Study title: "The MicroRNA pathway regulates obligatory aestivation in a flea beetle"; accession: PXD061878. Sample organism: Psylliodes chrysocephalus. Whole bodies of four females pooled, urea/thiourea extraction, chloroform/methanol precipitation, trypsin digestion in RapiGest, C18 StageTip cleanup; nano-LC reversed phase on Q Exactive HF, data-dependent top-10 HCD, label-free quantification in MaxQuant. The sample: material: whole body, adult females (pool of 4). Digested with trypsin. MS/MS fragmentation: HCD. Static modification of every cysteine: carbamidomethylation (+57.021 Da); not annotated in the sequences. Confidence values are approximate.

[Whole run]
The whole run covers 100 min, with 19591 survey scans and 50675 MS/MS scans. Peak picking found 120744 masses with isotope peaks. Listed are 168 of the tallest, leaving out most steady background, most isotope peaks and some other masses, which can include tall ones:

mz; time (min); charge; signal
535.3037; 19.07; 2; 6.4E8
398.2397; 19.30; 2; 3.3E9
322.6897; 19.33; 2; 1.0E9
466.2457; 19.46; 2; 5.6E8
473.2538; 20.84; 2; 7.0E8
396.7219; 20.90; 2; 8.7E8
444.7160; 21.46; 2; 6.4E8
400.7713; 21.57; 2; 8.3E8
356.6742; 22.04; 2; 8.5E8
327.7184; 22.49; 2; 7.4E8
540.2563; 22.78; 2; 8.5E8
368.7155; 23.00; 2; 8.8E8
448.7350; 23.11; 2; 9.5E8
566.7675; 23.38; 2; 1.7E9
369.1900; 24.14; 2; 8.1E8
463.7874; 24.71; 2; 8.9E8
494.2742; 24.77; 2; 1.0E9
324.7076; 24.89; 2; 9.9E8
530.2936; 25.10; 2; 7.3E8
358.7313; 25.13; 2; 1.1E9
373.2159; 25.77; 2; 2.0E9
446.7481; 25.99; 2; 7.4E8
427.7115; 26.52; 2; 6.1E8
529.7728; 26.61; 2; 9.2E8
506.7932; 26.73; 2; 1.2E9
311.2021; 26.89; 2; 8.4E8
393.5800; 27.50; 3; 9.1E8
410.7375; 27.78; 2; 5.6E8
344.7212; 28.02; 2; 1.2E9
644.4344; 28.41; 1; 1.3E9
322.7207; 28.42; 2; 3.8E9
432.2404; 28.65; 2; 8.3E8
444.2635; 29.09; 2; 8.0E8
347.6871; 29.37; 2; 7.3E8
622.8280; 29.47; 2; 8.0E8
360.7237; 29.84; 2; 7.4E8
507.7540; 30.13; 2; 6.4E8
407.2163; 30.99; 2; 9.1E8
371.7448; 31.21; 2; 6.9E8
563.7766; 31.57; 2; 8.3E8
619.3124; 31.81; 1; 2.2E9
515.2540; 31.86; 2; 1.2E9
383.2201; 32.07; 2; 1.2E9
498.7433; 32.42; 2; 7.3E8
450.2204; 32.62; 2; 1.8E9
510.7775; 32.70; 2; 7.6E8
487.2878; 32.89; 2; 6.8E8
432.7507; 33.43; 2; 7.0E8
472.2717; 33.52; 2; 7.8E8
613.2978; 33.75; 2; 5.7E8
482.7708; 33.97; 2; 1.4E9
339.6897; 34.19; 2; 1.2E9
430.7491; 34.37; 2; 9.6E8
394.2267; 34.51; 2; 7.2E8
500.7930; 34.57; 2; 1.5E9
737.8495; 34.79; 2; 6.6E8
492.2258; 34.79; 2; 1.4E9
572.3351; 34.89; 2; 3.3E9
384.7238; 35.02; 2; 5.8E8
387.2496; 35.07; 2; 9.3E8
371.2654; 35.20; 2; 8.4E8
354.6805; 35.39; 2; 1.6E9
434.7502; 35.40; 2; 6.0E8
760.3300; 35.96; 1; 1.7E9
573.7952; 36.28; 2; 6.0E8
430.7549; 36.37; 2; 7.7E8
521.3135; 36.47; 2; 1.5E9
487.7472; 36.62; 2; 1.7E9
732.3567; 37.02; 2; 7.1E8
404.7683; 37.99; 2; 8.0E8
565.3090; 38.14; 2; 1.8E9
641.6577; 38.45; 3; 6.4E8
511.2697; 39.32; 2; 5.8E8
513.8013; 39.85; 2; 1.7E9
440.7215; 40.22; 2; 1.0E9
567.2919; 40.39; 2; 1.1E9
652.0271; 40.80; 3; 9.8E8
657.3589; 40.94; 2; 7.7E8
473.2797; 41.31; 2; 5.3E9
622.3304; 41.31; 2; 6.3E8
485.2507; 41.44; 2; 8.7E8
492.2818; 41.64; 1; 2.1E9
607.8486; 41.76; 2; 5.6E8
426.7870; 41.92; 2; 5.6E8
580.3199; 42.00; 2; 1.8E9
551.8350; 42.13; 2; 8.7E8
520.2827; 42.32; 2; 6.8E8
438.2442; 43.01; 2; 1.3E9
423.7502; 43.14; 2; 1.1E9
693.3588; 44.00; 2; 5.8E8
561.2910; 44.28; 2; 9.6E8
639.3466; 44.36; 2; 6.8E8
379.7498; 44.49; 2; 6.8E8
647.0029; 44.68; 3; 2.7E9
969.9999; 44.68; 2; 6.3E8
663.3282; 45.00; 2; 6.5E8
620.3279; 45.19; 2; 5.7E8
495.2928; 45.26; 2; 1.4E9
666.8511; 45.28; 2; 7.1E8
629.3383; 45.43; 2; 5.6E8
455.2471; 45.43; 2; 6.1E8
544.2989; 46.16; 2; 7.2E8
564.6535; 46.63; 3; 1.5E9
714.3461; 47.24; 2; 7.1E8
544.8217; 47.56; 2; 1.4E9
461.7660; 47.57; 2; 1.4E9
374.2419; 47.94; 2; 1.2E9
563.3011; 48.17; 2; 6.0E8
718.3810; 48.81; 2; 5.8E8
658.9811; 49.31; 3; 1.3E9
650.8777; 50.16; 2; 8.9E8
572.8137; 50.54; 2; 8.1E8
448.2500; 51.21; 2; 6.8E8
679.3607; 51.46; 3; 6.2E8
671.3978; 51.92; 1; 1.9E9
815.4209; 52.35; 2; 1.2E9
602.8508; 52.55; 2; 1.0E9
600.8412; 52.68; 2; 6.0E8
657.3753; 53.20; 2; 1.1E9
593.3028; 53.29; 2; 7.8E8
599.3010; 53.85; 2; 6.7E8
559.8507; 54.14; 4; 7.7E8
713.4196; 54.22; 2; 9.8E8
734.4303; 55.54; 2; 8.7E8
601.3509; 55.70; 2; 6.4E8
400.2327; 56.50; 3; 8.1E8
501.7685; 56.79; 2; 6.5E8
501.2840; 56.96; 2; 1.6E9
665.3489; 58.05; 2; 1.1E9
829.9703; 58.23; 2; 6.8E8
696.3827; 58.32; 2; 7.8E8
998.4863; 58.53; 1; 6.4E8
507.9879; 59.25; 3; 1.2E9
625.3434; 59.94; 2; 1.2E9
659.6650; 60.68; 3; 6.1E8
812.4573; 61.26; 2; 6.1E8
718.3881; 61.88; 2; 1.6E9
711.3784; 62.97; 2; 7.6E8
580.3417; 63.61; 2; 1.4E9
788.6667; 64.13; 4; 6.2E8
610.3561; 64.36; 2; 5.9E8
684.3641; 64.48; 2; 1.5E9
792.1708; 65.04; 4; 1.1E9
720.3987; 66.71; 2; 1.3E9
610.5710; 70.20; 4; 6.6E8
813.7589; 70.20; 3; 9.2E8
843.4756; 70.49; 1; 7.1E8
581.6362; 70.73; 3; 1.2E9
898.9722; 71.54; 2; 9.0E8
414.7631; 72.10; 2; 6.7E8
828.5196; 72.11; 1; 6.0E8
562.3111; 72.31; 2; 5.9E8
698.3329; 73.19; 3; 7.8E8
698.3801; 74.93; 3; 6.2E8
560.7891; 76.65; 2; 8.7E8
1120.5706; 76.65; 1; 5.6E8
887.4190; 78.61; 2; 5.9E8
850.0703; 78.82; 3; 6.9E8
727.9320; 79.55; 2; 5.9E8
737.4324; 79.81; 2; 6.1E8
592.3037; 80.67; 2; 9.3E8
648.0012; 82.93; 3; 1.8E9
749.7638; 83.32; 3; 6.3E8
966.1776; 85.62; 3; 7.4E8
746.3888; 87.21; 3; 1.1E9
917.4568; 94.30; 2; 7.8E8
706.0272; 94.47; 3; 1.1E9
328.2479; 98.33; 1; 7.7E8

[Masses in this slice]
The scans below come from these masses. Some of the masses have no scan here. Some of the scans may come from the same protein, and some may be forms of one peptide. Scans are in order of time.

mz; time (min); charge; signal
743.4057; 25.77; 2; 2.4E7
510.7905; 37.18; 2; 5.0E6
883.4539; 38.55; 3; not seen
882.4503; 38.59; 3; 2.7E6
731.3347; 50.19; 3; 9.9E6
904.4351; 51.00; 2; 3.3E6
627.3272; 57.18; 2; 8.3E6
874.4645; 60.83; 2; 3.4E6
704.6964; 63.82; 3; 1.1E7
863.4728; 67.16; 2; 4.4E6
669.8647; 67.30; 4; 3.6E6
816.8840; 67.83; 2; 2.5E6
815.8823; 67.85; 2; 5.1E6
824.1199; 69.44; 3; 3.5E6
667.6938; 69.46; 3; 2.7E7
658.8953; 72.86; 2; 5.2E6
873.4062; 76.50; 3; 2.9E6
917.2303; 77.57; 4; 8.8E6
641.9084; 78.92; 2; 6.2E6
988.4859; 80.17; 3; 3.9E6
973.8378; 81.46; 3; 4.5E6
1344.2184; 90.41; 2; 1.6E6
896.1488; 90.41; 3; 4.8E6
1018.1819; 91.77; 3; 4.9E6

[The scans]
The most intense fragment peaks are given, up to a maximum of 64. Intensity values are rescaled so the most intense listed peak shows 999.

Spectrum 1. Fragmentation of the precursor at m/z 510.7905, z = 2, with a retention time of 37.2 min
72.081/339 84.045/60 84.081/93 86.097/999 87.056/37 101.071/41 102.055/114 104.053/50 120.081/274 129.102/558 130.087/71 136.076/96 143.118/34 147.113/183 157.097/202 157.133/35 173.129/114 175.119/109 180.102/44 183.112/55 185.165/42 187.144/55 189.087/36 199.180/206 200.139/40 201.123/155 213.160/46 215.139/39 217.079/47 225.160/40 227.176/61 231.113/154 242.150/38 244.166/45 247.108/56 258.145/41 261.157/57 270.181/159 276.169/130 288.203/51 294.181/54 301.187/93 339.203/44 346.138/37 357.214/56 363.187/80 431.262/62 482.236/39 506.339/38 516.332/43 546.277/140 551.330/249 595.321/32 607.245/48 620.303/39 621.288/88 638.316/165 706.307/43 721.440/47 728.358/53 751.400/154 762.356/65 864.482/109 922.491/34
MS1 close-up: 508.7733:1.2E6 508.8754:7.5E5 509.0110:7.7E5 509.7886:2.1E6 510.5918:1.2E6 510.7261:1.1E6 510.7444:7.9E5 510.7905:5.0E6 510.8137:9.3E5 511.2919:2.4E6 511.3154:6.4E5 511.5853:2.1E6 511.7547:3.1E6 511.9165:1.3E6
Peak identities:
86.097  imm. L/I
129.102  a2
72.081  imm. V
120.081  imm. F
199.180  internal-LI-CO
157.097  b2
147.113  y1
638.316  y5
270.181  b3
751.400  y6
102.055  imm. E
864.482  y7
84.081  imm. K-NH3
621.288  y5-NH3
363.187  y3
130.087  y1-NH3
227.176  internal-LI
84.045  imm. E-H2O
213.160  internal-VL
185.165  internal-VL-CO
258.145  y2-H2O
101.071  imm. Q
620.303  y5-H2O
242.150  internal-IQ
Sequences that fit:
1) GVLIQFSEK, probability 80%

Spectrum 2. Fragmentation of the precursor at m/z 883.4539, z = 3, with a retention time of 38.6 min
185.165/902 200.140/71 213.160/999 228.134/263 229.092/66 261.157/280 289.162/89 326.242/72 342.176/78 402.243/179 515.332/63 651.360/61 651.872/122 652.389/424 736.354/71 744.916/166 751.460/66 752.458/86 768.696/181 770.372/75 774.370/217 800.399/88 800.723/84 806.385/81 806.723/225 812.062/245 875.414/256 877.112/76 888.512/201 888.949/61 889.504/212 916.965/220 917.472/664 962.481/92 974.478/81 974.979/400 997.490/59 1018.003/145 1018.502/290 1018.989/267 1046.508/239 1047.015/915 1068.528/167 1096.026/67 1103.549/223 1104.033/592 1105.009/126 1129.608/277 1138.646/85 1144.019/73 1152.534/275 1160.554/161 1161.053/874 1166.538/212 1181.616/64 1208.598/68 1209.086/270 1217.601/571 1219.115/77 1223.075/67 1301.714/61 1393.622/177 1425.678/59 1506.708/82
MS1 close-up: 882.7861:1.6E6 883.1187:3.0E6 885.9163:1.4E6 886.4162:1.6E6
Peak identities:
213.160  b2
1047.015  y19^2+ isotope
185.165  a2
1161.053  y21^2+ isotope
917.472  y16^2+ isotope
652.389  y6
974.979  y17^2+ isotope
1018.502  y18^2+ isotope
228.134  internal-LGG
1046.508  y19^2+
1103.549  y20^2+
916.965  y16^2+
888.512  y8
402.243  y4
1160.554  y21^2+
1018.003  y18^2+
289.162  y3
752.458  y7 isotope
1138.646  y10
974.478  y17^2+
342.176  internal-INN
326.242  b3
1208.598  y22-NH3^2+
751.460  y7
515.332  y5
651.360  y11^2+
1301.714  y11
997.490  b18^2+
Sequences that fit:
1) LVINNGSDGCQSVYHLHVHILGGR selected as M+3, probability 80%
2) LVINN(+0.98)GSDGCQSVYHLHVHILGGR selected as M+2, probability 15%
Deamidation and a 13C precursor both add about 1 Da.

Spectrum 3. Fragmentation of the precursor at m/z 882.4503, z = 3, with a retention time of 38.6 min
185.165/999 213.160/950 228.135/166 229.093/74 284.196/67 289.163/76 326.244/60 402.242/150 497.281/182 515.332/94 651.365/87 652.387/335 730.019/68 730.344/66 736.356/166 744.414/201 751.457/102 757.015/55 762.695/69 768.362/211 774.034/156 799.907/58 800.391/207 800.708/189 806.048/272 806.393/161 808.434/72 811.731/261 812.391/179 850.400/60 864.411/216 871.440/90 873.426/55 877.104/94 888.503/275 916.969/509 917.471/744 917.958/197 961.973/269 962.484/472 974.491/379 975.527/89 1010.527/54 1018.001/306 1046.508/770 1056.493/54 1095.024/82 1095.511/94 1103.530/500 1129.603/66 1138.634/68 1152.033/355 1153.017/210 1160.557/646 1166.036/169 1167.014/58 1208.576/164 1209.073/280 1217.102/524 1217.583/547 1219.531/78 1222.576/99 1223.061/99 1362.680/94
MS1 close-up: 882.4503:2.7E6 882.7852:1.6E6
Peak identities:
185.165  a2
213.160  b2
1046.508  y19^2+
917.471  y16^2+ isotope
1160.557  y21^2+
1217.102  y22^2+
916.969  y16^2+
1103.530  y20^2+
974.491  y17^2+
1152.033  y21-NH3^2+
652.387  y6
1018.001  y18^2+
1209.073  y22-NH3^2+ isotope
888.503  y8
811.731  y22^3+
744.414  y13^2+
228.135  internal-IN
1208.576  y22-NH3^2+
774.034  y21^3+
402.242  y4
751.457  y7
515.332  y5
651.365  y11^2+
1095.024  y20-NH3^2+
289.163  y3
229.093  internal-NN
808.434  y14^2+
284.196  internal-ILG
326.244  b3
Sequences that fit:
1) LVINNGSDGCQSVYHLHVHILGGR, probability 99%

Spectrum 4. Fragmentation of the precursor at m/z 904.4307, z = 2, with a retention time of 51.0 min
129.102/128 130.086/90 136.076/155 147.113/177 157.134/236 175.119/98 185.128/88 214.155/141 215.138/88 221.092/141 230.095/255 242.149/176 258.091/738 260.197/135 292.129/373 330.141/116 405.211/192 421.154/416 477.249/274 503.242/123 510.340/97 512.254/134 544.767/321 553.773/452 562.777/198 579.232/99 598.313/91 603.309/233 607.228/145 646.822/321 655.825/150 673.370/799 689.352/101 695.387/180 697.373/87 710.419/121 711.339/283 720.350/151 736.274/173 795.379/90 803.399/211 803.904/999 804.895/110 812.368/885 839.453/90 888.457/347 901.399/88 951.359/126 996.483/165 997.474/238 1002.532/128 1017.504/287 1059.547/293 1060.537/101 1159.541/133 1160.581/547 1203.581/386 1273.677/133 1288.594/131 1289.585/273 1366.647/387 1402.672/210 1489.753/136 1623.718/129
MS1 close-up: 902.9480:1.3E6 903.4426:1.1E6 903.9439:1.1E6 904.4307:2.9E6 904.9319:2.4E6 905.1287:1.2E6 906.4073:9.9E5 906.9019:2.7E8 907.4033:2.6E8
Peak identities:
812.368  y13^2+
673.370  y6
421.154  internal-PCY
1366.647  y11
1203.581  y10
888.457  y8
1017.504  y9
477.249  y4
157.134  a2
147.113  y1
736.274  internal-PCYWE
136.076  imm. Y
260.197  y2
1623.718  y13
129.102  y1-H2O
130.086  y1-NH3
185.128  b2
Sequences that fit:
1) AIPCYWESQPVGCLK, probability 99%

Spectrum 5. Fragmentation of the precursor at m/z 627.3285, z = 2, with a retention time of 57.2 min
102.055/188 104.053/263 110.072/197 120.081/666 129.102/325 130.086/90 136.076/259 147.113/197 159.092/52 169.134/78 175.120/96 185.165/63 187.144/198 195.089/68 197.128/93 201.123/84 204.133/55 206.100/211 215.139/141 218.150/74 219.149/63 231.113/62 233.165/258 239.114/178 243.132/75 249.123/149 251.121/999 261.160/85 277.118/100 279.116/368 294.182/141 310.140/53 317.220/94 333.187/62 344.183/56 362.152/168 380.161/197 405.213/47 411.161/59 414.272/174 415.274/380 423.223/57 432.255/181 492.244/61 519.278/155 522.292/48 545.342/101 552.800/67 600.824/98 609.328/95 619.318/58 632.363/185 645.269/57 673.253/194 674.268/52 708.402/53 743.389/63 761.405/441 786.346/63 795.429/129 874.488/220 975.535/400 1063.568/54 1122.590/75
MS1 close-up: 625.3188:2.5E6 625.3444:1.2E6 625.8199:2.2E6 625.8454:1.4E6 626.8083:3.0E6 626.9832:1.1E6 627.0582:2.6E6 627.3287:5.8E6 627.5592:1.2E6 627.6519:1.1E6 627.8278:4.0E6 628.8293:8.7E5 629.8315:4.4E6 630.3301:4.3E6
Peak identities:
251.121  a2
120.081  imm. F
761.405  y7
975.535  y9
279.116  b2
129.102  y1-H2O
104.053  imm. M
874.488  y8
187.144  internal-TI-CO
380.161  b3
147.113  y1
102.055  imm. E
632.363  y6
362.152  b3-H2O
519.278  y5
249.123  internal-FT
215.139  internal-TI
317.220  y3
197.128  internal-TI-H2O
130.086  y1-NH3
201.123  y2-NH3
243.132  internal-IE
218.150  y2
552.800  y10-H2O^2+
743.389  y7-H2O
231.113  internal-FT-H2O
344.183  internal-TIE
Sequences that fit:
1) MFTIELSDVAK, probability 99%

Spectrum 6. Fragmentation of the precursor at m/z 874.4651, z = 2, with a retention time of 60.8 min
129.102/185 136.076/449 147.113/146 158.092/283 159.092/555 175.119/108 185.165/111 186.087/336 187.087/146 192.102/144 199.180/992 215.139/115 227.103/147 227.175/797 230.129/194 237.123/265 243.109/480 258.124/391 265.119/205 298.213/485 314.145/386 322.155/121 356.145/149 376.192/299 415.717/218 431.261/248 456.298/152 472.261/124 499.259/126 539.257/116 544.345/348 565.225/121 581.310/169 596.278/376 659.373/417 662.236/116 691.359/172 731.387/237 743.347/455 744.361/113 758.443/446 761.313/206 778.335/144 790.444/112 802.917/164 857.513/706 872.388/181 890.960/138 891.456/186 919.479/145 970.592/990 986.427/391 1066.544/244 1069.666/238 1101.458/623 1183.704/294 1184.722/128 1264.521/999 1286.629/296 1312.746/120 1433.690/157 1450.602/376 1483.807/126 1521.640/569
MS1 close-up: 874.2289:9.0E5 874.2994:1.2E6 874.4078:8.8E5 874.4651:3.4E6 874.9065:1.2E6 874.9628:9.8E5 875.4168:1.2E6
Peak identities:
970.592  y9
857.513  y8
136.076  imm. Y
758.443  y7
659.373  y6
544.345  y5
1183.704  y11
237.123  a2
431.261  y4
1069.666  y10
761.313  b7-NH3
265.119  b2
129.102  y1-H2O
147.113  y1
778.335  b7
1483.807  y14
565.225  b5
1312.746  y12
662.236  b6-NH3
Sequences that fit:
1) YTGNENVIVVDLGNLK, probability 99%
Another precursor seems to contribute: LIAWYDNEFGYSNR (2+, m/z 874.41): y1 175.119, b2 227.175, b3 298.213, y3 376.192, y4 539.257, y5 596.278, y6 743.347, y7 872.388, y8 986.427, y9 1101.458, y10 1264.521, y11 1450.602, y12 1521.640

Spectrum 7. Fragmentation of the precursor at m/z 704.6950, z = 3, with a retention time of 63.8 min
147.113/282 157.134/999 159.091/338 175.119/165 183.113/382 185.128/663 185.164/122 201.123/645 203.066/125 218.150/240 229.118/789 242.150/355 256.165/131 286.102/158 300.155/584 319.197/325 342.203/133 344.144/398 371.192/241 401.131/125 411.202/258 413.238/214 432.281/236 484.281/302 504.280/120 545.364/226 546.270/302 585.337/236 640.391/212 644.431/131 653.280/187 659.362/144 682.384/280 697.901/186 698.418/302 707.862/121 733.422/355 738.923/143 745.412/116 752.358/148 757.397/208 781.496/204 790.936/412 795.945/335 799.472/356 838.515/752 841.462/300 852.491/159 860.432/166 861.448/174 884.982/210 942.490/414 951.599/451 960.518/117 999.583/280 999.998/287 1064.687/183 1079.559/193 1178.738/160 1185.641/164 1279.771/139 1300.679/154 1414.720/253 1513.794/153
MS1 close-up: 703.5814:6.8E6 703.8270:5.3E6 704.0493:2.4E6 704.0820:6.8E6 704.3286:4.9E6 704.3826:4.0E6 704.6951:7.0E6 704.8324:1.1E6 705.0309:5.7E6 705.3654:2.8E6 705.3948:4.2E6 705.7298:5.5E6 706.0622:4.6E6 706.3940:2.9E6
Peak identities:
229.118  b2
838.515  y8
201.123  a2
951.599  y9
942.490  y18^2+
790.936  y15^2+
344.144  b3
733.422  y14^2+
319.197  y3
841.462  y16^2+
999.998  y19^2+
147.113  y1
218.150  y2
432.281  y4
545.364  y5
640.391  y12^2+
884.982  y17^2+
781.496  y7
697.901  y13^2+
1064.687  y10
1178.738  y11
1279.771  y12
644.431  y6
203.066  internal-DS
Sequences that fit:
1) LDDSTDADTNLLGHVLLTAK, probability 90%
Another precursor seems to contribute: ALADLIVNDGESLTLTTHVK (3+, m/z 704.05): b2 185.128, b3 256.165, b4 371.192, y5 585.337, y6 698.418, y7 799.472, y9 999.583, y11 1185.641, y12 1300.679, y13 1414.720, y14 1513.794

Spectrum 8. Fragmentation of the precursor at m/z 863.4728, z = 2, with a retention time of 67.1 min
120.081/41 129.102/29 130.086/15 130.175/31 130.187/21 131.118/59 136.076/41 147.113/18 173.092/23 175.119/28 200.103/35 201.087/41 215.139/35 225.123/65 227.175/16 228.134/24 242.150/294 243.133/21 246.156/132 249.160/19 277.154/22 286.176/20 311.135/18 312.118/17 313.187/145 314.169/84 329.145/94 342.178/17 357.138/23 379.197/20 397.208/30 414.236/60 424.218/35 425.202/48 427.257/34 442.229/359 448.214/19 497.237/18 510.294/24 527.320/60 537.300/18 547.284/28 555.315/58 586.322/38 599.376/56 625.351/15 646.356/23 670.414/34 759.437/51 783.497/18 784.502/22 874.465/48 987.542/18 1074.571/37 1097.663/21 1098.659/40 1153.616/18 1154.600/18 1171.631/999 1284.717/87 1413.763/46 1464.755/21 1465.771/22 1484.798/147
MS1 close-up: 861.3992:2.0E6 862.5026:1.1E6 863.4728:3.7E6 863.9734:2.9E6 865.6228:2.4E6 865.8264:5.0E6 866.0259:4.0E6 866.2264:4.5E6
Peak identities:
1171.631  y11
442.229  b4
242.150  b2
1484.798  y14
313.187  b3
246.156  y2
329.145  internal-QAE
1284.717  y12
314.169  internal-AEI
225.123  b2-NH3
414.236  a4
527.320  a5
555.315  b5
759.437  y7
425.202  b4-NH3
874.465  y8
1413.763  y13
201.087  internal-AE
586.322  y11^2+
1074.571  y10
424.218  b4-H2O
200.103  internal-QA
215.139  internal-EI-CO
427.257  internal-DIVV
175.119  y1
547.284  y5
173.092  internal-AE-CO
646.356  y6
243.133  internal-EI
286.176  internal-VVS
448.214  y4
987.542  y9
311.135  internal-QAE-H2O
1154.600  y11-NH3
537.300  b5-H2O
1153.616  y11-H2O
625.351  internal-PSIDIV
Sequences that fit:
1) IQAEIPSIDIVVSDAR, probability 99%

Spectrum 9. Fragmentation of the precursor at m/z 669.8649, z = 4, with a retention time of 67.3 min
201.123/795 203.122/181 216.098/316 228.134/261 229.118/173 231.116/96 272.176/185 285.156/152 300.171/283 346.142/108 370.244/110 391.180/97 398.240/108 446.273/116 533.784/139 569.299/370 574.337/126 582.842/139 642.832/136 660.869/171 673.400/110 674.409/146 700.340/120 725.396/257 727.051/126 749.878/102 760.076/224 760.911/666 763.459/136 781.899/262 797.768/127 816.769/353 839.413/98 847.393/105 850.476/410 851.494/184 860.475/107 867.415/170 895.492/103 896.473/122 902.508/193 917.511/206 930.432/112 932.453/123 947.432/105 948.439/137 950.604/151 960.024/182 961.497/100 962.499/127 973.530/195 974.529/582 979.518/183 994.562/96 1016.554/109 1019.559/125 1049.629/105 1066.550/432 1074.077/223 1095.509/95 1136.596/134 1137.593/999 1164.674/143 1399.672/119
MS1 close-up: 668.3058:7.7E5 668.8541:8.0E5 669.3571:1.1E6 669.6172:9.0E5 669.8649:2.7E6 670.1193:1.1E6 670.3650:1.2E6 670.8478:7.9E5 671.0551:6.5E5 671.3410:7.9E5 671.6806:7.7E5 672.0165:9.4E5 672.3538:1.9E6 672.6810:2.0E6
Peak identities:
1137.593  y10
1066.550  y9
850.476  y7
569.299  y10^2+
816.769  y23^3+
228.134  b3
760.076  y21^3+
851.494  b9
979.518  y8
285.156  b4
533.784  y9^2+
642.832  y11^2+
763.459  y6
797.768  y22^3+
962.499  y8-NH3
727.051  y20^3+
700.340  y12^2+
1399.672  y12
370.244  a5
398.240  b5
749.878  y13^2+
961.497  y18^2+
Sequences that fit:
1) GAVGLVTRPVAGVVDFASESFDVVKR selected as M+1, probability 90%

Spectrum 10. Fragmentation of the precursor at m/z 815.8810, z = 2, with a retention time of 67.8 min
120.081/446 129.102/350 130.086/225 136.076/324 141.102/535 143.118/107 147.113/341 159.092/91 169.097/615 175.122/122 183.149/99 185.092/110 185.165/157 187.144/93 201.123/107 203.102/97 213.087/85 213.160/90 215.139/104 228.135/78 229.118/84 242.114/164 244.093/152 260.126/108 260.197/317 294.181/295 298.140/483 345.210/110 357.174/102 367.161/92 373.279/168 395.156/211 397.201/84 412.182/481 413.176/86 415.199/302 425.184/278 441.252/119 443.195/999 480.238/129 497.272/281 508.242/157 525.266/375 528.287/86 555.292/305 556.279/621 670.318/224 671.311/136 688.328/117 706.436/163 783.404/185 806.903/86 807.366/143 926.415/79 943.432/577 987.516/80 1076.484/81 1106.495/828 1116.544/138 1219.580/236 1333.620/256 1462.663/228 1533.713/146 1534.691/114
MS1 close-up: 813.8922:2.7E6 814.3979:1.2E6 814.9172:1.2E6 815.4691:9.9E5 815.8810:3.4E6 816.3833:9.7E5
Peak identities:
1106.495  y8
169.097  b2
943.432  y7
141.102  a2
298.140  b3
412.182  b4
120.081  imm. F
525.266  b5
129.102  y1-H2O
147.113  y1
136.076  imm. Y
555.292  y4
294.181  y2
497.272  a5
1333.620  y10
1219.580  y9
1462.663  y11
130.086  y1-NH3
670.318  y5
395.156  b4-NH3
783.404  y6
508.242  b5-NH3
244.093  internal-EN
1533.713  y12
807.366  p-NH3^2+
441.252  y3
688.328  b6
201.123  internal-LD-CO
357.174  internal-ENL
229.118  internal-LD
926.415  y7-NH3
228.135  internal-NL
Sequences that fit:
1) PAENLYCLDNFFK, probability 99%

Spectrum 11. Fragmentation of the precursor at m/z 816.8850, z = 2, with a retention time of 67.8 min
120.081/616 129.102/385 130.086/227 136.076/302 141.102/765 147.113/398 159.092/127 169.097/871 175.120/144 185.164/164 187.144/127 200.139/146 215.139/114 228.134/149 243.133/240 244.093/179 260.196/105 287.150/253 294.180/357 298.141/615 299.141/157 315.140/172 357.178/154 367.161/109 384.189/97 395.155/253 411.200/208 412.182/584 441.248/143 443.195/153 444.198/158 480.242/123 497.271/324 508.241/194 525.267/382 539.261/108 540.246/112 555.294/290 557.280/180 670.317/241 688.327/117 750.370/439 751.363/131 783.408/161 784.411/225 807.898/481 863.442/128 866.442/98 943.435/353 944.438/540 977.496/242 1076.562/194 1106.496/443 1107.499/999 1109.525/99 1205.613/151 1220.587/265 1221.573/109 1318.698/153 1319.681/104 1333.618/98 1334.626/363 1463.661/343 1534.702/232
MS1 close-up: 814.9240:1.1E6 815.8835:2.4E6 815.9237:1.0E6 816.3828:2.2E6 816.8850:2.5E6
Peak identities:
1107.499  y8 isotope
169.097  b2
141.102  a2
120.081  imm. F
298.141  b3
412.182  b4
944.438  y7 isotope
1106.496  y8
147.113  y1
129.102  y1-H2O
525.267  b5
1334.626  y10 isotope
294.180  y2
943.435  y7
497.271  a5
136.076  imm. Y
555.294  y4
395.155  b4-NH3
670.317  y5
130.086  y1-NH3
784.411  y6 isotope
508.241  b5-NH3
244.093  internal-EN
783.408  y6
357.178  internal-ENL
228.134  internal-NL
200.139  internal-NL-CO
441.248  y3
688.327  b6
1333.618  y10
384.189  a4
Sequences that fit:
1) PAENLYCLDNFFK selected as M+2, probability 99%

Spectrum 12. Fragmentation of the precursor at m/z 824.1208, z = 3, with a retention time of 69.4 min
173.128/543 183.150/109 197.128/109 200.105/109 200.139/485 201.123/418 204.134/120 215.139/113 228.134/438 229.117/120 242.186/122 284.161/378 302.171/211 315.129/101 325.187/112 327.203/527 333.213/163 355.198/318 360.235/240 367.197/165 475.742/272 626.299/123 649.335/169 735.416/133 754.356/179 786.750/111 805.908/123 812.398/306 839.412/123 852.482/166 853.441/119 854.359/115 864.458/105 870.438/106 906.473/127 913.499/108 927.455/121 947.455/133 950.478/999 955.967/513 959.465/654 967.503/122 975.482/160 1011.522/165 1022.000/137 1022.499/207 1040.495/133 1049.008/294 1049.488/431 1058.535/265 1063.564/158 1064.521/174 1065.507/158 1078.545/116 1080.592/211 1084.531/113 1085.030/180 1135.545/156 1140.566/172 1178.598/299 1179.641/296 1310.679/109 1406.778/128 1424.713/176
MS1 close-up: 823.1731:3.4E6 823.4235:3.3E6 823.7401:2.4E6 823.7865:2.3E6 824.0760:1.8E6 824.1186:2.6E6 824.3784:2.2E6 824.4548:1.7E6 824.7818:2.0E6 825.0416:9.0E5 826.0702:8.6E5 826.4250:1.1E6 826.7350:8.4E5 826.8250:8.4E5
Peak identities:
950.478  y8
327.203  b3
200.139  a2
228.134  b2
1178.598  y10
475.742  y8^2+
754.356  y6
367.197  y3
1063.564  y9
1406.778  b13
626.299  y5
204.134  y2
325.187  internal-PVQ
Sequences that fit:
1) NLVIKPAALEELDLPVQCVYGK selected as M+1, probability 90%

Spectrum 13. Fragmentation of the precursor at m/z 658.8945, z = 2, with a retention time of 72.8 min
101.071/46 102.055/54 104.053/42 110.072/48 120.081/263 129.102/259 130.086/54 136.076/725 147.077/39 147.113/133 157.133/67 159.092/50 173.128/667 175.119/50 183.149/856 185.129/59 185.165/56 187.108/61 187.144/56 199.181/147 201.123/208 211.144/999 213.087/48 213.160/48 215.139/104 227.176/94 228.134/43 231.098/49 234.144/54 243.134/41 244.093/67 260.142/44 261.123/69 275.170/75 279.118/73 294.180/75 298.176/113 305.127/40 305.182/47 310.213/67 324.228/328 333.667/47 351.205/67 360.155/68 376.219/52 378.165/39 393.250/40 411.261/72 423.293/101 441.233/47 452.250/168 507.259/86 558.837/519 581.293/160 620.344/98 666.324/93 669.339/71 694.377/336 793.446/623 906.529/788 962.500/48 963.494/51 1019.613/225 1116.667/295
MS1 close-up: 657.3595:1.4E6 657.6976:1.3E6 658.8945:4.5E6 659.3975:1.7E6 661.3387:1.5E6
Peak identities:
211.144  internal-LP
183.149  internal-LP-CO
906.529  y8
173.128  a2
793.446  y7
558.837  y10^2+
694.377  y6
324.228  internal-LPL
1116.667  y10
120.081  imm. F
129.102  y1-H2O
1019.613  y9
201.123  b2
452.250  y4
581.293  y5
199.181  internal-LI-CO
147.113  y1
298.176  b3
423.293  internal-PLIV
227.176  internal-LI
294.180  y2
411.261  b4
351.205  y3
185.165  internal-IV-CO
102.055  imm. E
130.086  y1-NH3
231.098  internal-ET
213.160  internal-IV
213.087  internal-ET-H2O
243.134  internal-LE
393.250  b4-H2O
Sequences that fit:
1) SLPLIVLETGFK, probability 99%
Another precursor seems to contribute: LTILENYYGADVIMAASK (3+, m/z 658.01): b2 215.139, y2 234.144, y3 305.182, y4 376.219, y5 507.259, y6 620.344, y10 962.500

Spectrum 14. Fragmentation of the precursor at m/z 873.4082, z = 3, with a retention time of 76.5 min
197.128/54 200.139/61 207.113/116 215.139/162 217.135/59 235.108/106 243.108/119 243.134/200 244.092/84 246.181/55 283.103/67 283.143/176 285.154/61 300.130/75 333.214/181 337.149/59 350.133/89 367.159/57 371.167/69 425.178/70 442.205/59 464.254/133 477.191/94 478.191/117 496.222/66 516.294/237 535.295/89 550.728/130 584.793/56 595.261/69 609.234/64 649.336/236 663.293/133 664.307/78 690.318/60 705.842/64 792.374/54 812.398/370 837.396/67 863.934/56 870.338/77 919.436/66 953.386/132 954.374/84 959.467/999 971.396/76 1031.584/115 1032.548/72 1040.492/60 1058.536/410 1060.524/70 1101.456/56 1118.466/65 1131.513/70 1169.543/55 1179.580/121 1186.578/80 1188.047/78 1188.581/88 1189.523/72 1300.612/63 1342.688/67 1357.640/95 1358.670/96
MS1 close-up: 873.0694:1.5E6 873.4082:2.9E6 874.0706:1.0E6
Peak identities: none
Sequences that fit: unidentified

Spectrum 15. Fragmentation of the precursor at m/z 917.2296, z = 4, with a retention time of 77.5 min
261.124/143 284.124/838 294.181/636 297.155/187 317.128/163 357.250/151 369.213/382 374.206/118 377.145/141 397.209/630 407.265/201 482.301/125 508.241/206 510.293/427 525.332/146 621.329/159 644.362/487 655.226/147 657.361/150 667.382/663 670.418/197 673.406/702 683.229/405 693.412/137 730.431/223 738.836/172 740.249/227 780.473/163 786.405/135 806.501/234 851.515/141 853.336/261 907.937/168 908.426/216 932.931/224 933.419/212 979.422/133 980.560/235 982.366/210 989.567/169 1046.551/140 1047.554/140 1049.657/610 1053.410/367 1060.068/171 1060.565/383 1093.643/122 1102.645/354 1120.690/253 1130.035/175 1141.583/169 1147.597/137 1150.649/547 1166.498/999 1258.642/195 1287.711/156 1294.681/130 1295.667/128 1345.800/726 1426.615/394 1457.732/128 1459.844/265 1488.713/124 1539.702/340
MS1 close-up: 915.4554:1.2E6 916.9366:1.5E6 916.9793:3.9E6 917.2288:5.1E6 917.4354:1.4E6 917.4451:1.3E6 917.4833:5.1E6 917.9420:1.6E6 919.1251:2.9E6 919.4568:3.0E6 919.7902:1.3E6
Peak identities:
284.124  internal-PAD
1345.800  y12
673.406  y12^2+
397.209  internal-IPAD
1049.657  y9
510.293  internal-PADII
1459.844  y13
1120.690  y10
730.431  y13^2+
508.241  b5-NH3
297.155  internal-PQA
1141.583  y30^3+
621.329  b6-NH3
357.250  y3
657.361  internal-PADIIF
525.332  y9^2+
377.145  internal-FND
693.412  internal-PVHFLV
Sequences that fit:
1) QIPADIIFEDDKCLAFNDVNPQAPVHFLVIPK selected as M+2, probability 50%

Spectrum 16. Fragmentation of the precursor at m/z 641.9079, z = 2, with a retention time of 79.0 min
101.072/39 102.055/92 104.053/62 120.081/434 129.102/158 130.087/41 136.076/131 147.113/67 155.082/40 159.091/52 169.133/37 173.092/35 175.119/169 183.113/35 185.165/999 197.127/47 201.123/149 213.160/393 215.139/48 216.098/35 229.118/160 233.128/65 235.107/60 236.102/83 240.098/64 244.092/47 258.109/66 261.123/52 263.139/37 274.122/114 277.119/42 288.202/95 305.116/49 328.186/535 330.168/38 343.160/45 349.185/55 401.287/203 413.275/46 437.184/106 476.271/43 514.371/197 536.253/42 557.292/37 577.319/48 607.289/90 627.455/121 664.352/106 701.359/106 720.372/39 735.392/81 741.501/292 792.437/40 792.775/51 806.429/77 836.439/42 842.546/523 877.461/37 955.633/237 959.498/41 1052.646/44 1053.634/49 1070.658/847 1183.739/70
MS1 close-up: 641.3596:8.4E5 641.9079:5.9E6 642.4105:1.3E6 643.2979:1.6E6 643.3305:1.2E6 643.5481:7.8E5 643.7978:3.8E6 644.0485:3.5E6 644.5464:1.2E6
Peak identities:
185.165  a2
1070.658  y9
328.186  b3
842.546  y7
213.160  b2
741.501  y6
955.633  y8
401.287  y3
514.371  y4
175.119  y1
229.118  internal-LD
201.123  internal-LD-CO
627.455  y5
288.202  y2
1183.739  y10
1053.634  y9-NH3
215.139  internal-LT
197.127  internal-LT-H2O
1052.646  y9-H2O
330.168  internal-DLT
216.098  internal-TN
Sequences that fit:
1) VLDLTNLIIIR, probability 99%

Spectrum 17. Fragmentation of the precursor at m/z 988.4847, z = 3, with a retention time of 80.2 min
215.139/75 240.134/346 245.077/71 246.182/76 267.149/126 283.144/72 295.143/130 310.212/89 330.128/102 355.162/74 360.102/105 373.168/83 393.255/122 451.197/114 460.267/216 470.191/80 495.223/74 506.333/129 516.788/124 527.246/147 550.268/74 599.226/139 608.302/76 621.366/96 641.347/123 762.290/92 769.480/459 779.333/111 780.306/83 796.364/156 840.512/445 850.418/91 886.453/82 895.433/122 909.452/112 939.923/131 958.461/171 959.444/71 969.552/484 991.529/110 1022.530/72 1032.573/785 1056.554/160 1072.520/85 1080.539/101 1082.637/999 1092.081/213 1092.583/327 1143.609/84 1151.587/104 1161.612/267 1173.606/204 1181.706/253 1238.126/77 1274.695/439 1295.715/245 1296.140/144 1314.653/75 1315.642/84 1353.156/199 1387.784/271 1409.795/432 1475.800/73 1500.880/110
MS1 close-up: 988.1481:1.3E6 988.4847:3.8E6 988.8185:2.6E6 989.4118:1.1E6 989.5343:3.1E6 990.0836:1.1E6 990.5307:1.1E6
Peak identities:
1032.573  y9
1274.695  y11
240.134  b3-H2O
1092.583  y19^2+ isotope
1387.784  y12
1161.612  y10
1092.081  y19^2+
1173.606  y20^2+
1353.156  y23^2+
1056.554  y18^2+
527.246  internal-PSNLD
599.226  b6-H2O
506.333  y4
516.788  y9^2+
393.255  y3
779.333  b14-H2O^2+
1500.880  y13
360.102  internal-DDE
330.128  internal-VDD
621.366  y5
762.290  b7-H2O
1143.609  y10-H2O
373.168  b4
780.306  b7
470.191  b5-H2O
1238.126  y21^2+
246.182  y2
495.223  internal-DEHL
355.162  b4-H2O
Sequences that fit:
1) GTVDDEYAMVDEHLILEPSNLDLFVK selected as M+1, probability 99%

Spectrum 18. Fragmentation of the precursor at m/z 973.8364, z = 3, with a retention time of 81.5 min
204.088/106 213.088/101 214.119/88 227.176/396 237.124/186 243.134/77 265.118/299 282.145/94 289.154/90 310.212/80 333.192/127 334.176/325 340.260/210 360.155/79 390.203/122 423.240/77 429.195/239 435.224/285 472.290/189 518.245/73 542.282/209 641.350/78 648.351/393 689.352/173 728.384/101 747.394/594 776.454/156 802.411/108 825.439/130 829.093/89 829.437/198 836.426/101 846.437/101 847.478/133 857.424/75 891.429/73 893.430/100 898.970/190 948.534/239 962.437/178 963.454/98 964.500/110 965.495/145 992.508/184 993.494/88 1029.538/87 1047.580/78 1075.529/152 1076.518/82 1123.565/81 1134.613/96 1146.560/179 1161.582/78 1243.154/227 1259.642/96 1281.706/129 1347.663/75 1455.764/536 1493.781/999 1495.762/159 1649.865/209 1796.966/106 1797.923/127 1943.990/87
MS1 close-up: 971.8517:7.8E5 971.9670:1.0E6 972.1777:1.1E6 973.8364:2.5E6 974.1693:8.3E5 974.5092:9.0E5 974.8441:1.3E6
Peak identities:
1493.781  y13
747.394  y13^2+
648.351  y5
334.176  b3
265.118  internal-YT
435.224  b4
948.534  y8
429.195  internal-PTTE
1243.154  y22^2+
1649.865  y15
542.282  internal-PTTEL
898.970  y16^2+
237.124  internal-YT-CO
689.352  internal-PTTELF
776.454  y6
847.478  y7
825.439  y15^2+
1281.706  y11
333.192  y2
390.203  internal-ELF
1796.966  y16
213.088  internal-PD
1134.613  y10
1943.990  y17
1123.565  b10
360.155  internal-PDF
641.350  y11^2+
1047.580  y9
243.134  internal-EL
Sequences that fit:
1) AVYTPTTELFFGVPDFSVTAKPFAWK, probability 99%

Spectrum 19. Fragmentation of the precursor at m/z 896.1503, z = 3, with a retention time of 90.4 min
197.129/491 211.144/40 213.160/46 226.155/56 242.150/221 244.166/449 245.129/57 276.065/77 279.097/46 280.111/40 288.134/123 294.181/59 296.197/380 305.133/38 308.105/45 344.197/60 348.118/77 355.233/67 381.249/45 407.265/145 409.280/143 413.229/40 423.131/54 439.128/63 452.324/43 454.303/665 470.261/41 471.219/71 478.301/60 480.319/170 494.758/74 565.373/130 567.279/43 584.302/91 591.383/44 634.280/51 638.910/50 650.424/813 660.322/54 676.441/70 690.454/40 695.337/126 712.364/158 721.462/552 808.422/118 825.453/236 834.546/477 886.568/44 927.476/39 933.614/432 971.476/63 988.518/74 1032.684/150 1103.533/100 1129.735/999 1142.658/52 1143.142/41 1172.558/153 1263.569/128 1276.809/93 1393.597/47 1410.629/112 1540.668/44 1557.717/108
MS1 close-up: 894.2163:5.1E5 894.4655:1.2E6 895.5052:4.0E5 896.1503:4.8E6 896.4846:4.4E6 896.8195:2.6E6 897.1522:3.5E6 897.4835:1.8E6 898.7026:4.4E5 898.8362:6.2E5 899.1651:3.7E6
Peak identities:
1129.735  y11
650.424  y6
454.303  y4
721.462  y7
197.129  internal-PV
834.546  y8
244.166  y2
933.614  y9
296.197  internal-PVV
825.453  b7
242.150  b2
480.319  internal-PVVLA
712.364  b6
1032.684  y10
407.265  internal-PVPL
409.280  internal-PVVL
565.373  y11^2+
1263.569  b10
695.337  b6-NH3
808.422  b7-NH3
1410.629  b11
1557.717  b12
1103.533  b9
1276.809  y12
584.302  b5
276.065  internal-DC
988.518  b8
471.219  internal-QIDN
355.233  b3
439.128  internal-YDC
971.476  b8-NH3
344.197  internal-FPV
294.181  internal-PVP
245.129  internal-FP
226.155  y2-H2O
423.131  internal-DCF
638.910  y12^2+
1393.597  b11-NH3
279.097  internal-YD
213.160  internal-VL
381.249  internal-VLAP
308.105  internal-CF
1540.668  b12-NH3
567.279  b5-NH3
470.261  b4
211.144  internal-PL
280.111  internal-CF-CO
Sequences that fit:
1) LQIDNQLYDCFFPVVLAPVPLPK, probability 99%

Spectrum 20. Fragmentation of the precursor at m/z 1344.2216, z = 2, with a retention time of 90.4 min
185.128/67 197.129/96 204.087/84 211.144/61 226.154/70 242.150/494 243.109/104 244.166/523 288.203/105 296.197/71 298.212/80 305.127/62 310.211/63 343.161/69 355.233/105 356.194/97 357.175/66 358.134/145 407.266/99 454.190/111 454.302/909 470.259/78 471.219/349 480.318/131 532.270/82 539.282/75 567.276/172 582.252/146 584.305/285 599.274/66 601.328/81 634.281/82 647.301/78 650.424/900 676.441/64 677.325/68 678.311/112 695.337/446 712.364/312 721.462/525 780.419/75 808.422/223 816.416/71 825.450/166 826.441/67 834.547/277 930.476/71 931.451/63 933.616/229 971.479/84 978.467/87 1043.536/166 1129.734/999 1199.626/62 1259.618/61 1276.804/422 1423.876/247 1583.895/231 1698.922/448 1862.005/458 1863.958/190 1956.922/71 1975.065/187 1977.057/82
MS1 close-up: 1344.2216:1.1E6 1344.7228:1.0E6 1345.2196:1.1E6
Peak identities:
1129.734  y11
454.302  y4
650.424  y6
721.462  y7
244.166  y2
242.150  b2
1862.005  y16
1698.922  y15
695.337  b6-NH3
1276.804  y12
471.219  internal-QIDN
712.364  b6
584.305  b5
834.547  y8
1423.876  y13
1583.895  y14
933.616  y9
808.422  b7-NH3
1975.065  y17
567.276  b5-NH3
825.450  b7
358.134  internal-DNQ
480.318  internal-PVVLA
355.233  b3
243.109  internal-NQ
407.266  internal-PVPL
356.194  internal-NQL
197.129  internal-PV
971.479  b8-NH3
470.259  b4
296.197  internal-PVV
226.154  y2-H2O
343.161  internal-IDN
185.128  internal-LA
357.175  internal-QID
310.211  internal-VPL
211.144  internal-PL
Sequences that fit:
1) LQIDNQLYDCFFPVVLAPVPLPK selected as M+1, probability 99%

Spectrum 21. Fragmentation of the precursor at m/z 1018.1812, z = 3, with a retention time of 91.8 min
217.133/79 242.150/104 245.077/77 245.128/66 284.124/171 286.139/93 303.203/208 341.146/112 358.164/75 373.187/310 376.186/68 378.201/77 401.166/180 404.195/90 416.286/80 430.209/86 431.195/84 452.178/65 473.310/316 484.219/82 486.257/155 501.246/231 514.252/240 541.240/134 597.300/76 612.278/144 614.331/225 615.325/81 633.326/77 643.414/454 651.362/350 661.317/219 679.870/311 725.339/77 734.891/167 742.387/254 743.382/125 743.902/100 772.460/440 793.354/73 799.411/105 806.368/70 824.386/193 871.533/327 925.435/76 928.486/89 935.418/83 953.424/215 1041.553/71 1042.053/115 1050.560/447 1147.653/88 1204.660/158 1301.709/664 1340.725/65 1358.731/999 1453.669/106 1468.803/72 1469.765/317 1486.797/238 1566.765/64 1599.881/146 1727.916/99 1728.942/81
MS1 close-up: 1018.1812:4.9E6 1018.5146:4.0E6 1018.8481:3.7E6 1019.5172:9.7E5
Peak identities:
1358.731  y14
1301.709  y13
643.414  y7
1050.560  y21^2+
772.460  y8
651.362  y13^2+
871.533  y9
1469.765  y15-NH3
473.310  y5
679.870  y14^2+
373.187  internal-PFQ
514.252  b5
1486.797  y15
501.246  internal-PFQGA
614.331  internal-PFQGAI
661.317  b6
953.424  b8
303.203  y3
824.386  b7
401.166  b4
284.124  internal-PGE
734.891  y15-H2O^2+
1204.660  y12
486.257  a5
1599.881  y16
1042.053  y21-NH3^2+
341.146  internal-GPGE
1453.669  b13
242.150  internal-IQ
743.902  y15^2+
1727.916  y18
286.139  b3
404.195  internal-FQGA
928.486  y19^2+
1147.653  y11
430.209  internal-PFQG
431.195  internal-PGEF
935.418  b8-H2O
416.286  y4
217.133  internal-PF-CO
633.326  a6
245.077  internal-ED
925.435  a8
358.164  internal-EDL
1468.803  y15-H2O
1041.553  y21-H2O^2+
806.368  b7-H2O
376.186  internal-DLF
245.128  internal-PF
1340.725  y14-H2O
1566.765  b14
Sequences that fit:
1) GVEDLFYEPFQGAIQGPGEFVEGLGLGVK, probability 99%

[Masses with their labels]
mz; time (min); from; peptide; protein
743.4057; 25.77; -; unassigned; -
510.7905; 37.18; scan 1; GVLIQFSEK (uncertain); Vacuolar protein sorting-associated protein (A0A9P0CGT8), if the peptide is right
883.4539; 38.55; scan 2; LVINNGSDGCQSVYHLHVHILGGR selected as M+3 (uncertain); HIT domain-containing protein (A0A9P0CHC5)
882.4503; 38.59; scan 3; LVINNGSDGCQSVYHLHVHILGGR; HIT domain-containing protein (A0A9P0CHC5)
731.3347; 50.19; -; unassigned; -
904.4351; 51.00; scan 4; AIPCYWESQPVGCLK; C3H1-type domain-containing protein (A0A9P0CEY7)
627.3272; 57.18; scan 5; MFTIELSDVAK; Vacuolar protein sorting-associated protein (A0A9P0CGT8)
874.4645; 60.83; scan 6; YTGNENVIVVDLGNLK; Vacuolar protein sorting-associated protein (A0A9P0CGT8)
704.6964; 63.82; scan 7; LDDSTDADTNLLGHVLLTAK; HIT domain-containing protein (A0A9P0CHC5)
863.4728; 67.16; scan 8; IQAEIPSIDIVVSDAR; Vacuolar protein sorting-associated protein (A0A9P0CGT8)
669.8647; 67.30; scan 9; GAVGLVTRPVAGVVDFASESFDVVKR selected as M+1; Vacuolar protein sorting-associated protein (A0A9P0CGT8)
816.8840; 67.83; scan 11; PAENLYCLDNFFK selected as M+2; C3H1-type domain-containing protein (A0A9P0CEY7)
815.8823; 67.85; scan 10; PAENLYCLDNFFK; C3H1-type domain-containing protein (A0A9P0CEY7)
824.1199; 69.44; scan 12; NLVIKPAALEELDLPVQCVYGK selected as M+1; Vacuolar protein sorting-associated protein (A0A9P0CGT8)
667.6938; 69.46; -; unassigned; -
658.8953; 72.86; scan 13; SLPLIVLETGFK; Vacuolar protein sorting-associated protein (A0A9P0CGT8)
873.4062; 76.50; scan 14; unassigned; -
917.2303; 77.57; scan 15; QIPADIIFEDDKCLAFNDVNPQAPVHFLVIPK selected as M+2 (uncertain); HIT domain-containing protein (A0A9P0CHC5), if the peptide is right
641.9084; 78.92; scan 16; VLDLTNLIIIR; Vacuolar protein sorting-associated protein (A0A9P0CGT8)
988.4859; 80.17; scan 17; GTVDDEYAMVDEHLILEPSNLDLFVK selected as M+1; Vacuolar protein sorting-associated protein (A0A9P0CGT8)
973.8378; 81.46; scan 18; AVYTPTTELFFGVPDFSVTAKPFAWK; Vacuolar protein sorting-associated protein (A0A9P0CGT8)
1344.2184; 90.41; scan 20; LQIDNQLYDCFFPVVLAPVPLPK selected as M+1; Vacuolar protein sorting-associated protein (A0A9P0CGT8)
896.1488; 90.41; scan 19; LQIDNQLYDCFFPVVLAPVPLPK; Vacuolar protein sorting-associated protein (A0A9P0CGT8)
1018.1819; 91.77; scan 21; GVEDLFYEPFQGAIQGPGEFVEGLGLGVK; Vacuolar protein sorting-associated protein (A0A9P0CGT8)

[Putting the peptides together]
- Scans 2, 3 and 7: 2 peptides of HIT domain-containing protein (PSYICH_LOCUS1204, A0A9P0CHC5). These scans cover residues 98-117 and 130-153 of its 160 residues. Scan 15 may belong here too.
- Scans 4, 10 and 11: 2 peptides of C3H1-type domain-containing protein (PSYICH_LOCUS1237, A0A9P0CEY7). These scans cover residues 2-14 and 83-97 of its 320 residues.
- Scans 5, 6, 8, 9, 12, 13, 16, 17, 18, 19, 20 and 21: 11 peptides of Vacuolar protein sorting-associated protein (PSYICH_LOCUS2073, A0A9P0CGT8). These scans cover residues 40-61, 398-408, 493-503, 664-679, 777-792, 1272-1297, 1759-1770, 2065-2090, 2708-2730, 2932-2960 and 3054-3079 of its 3226 residues. Scan 1 may belong here too.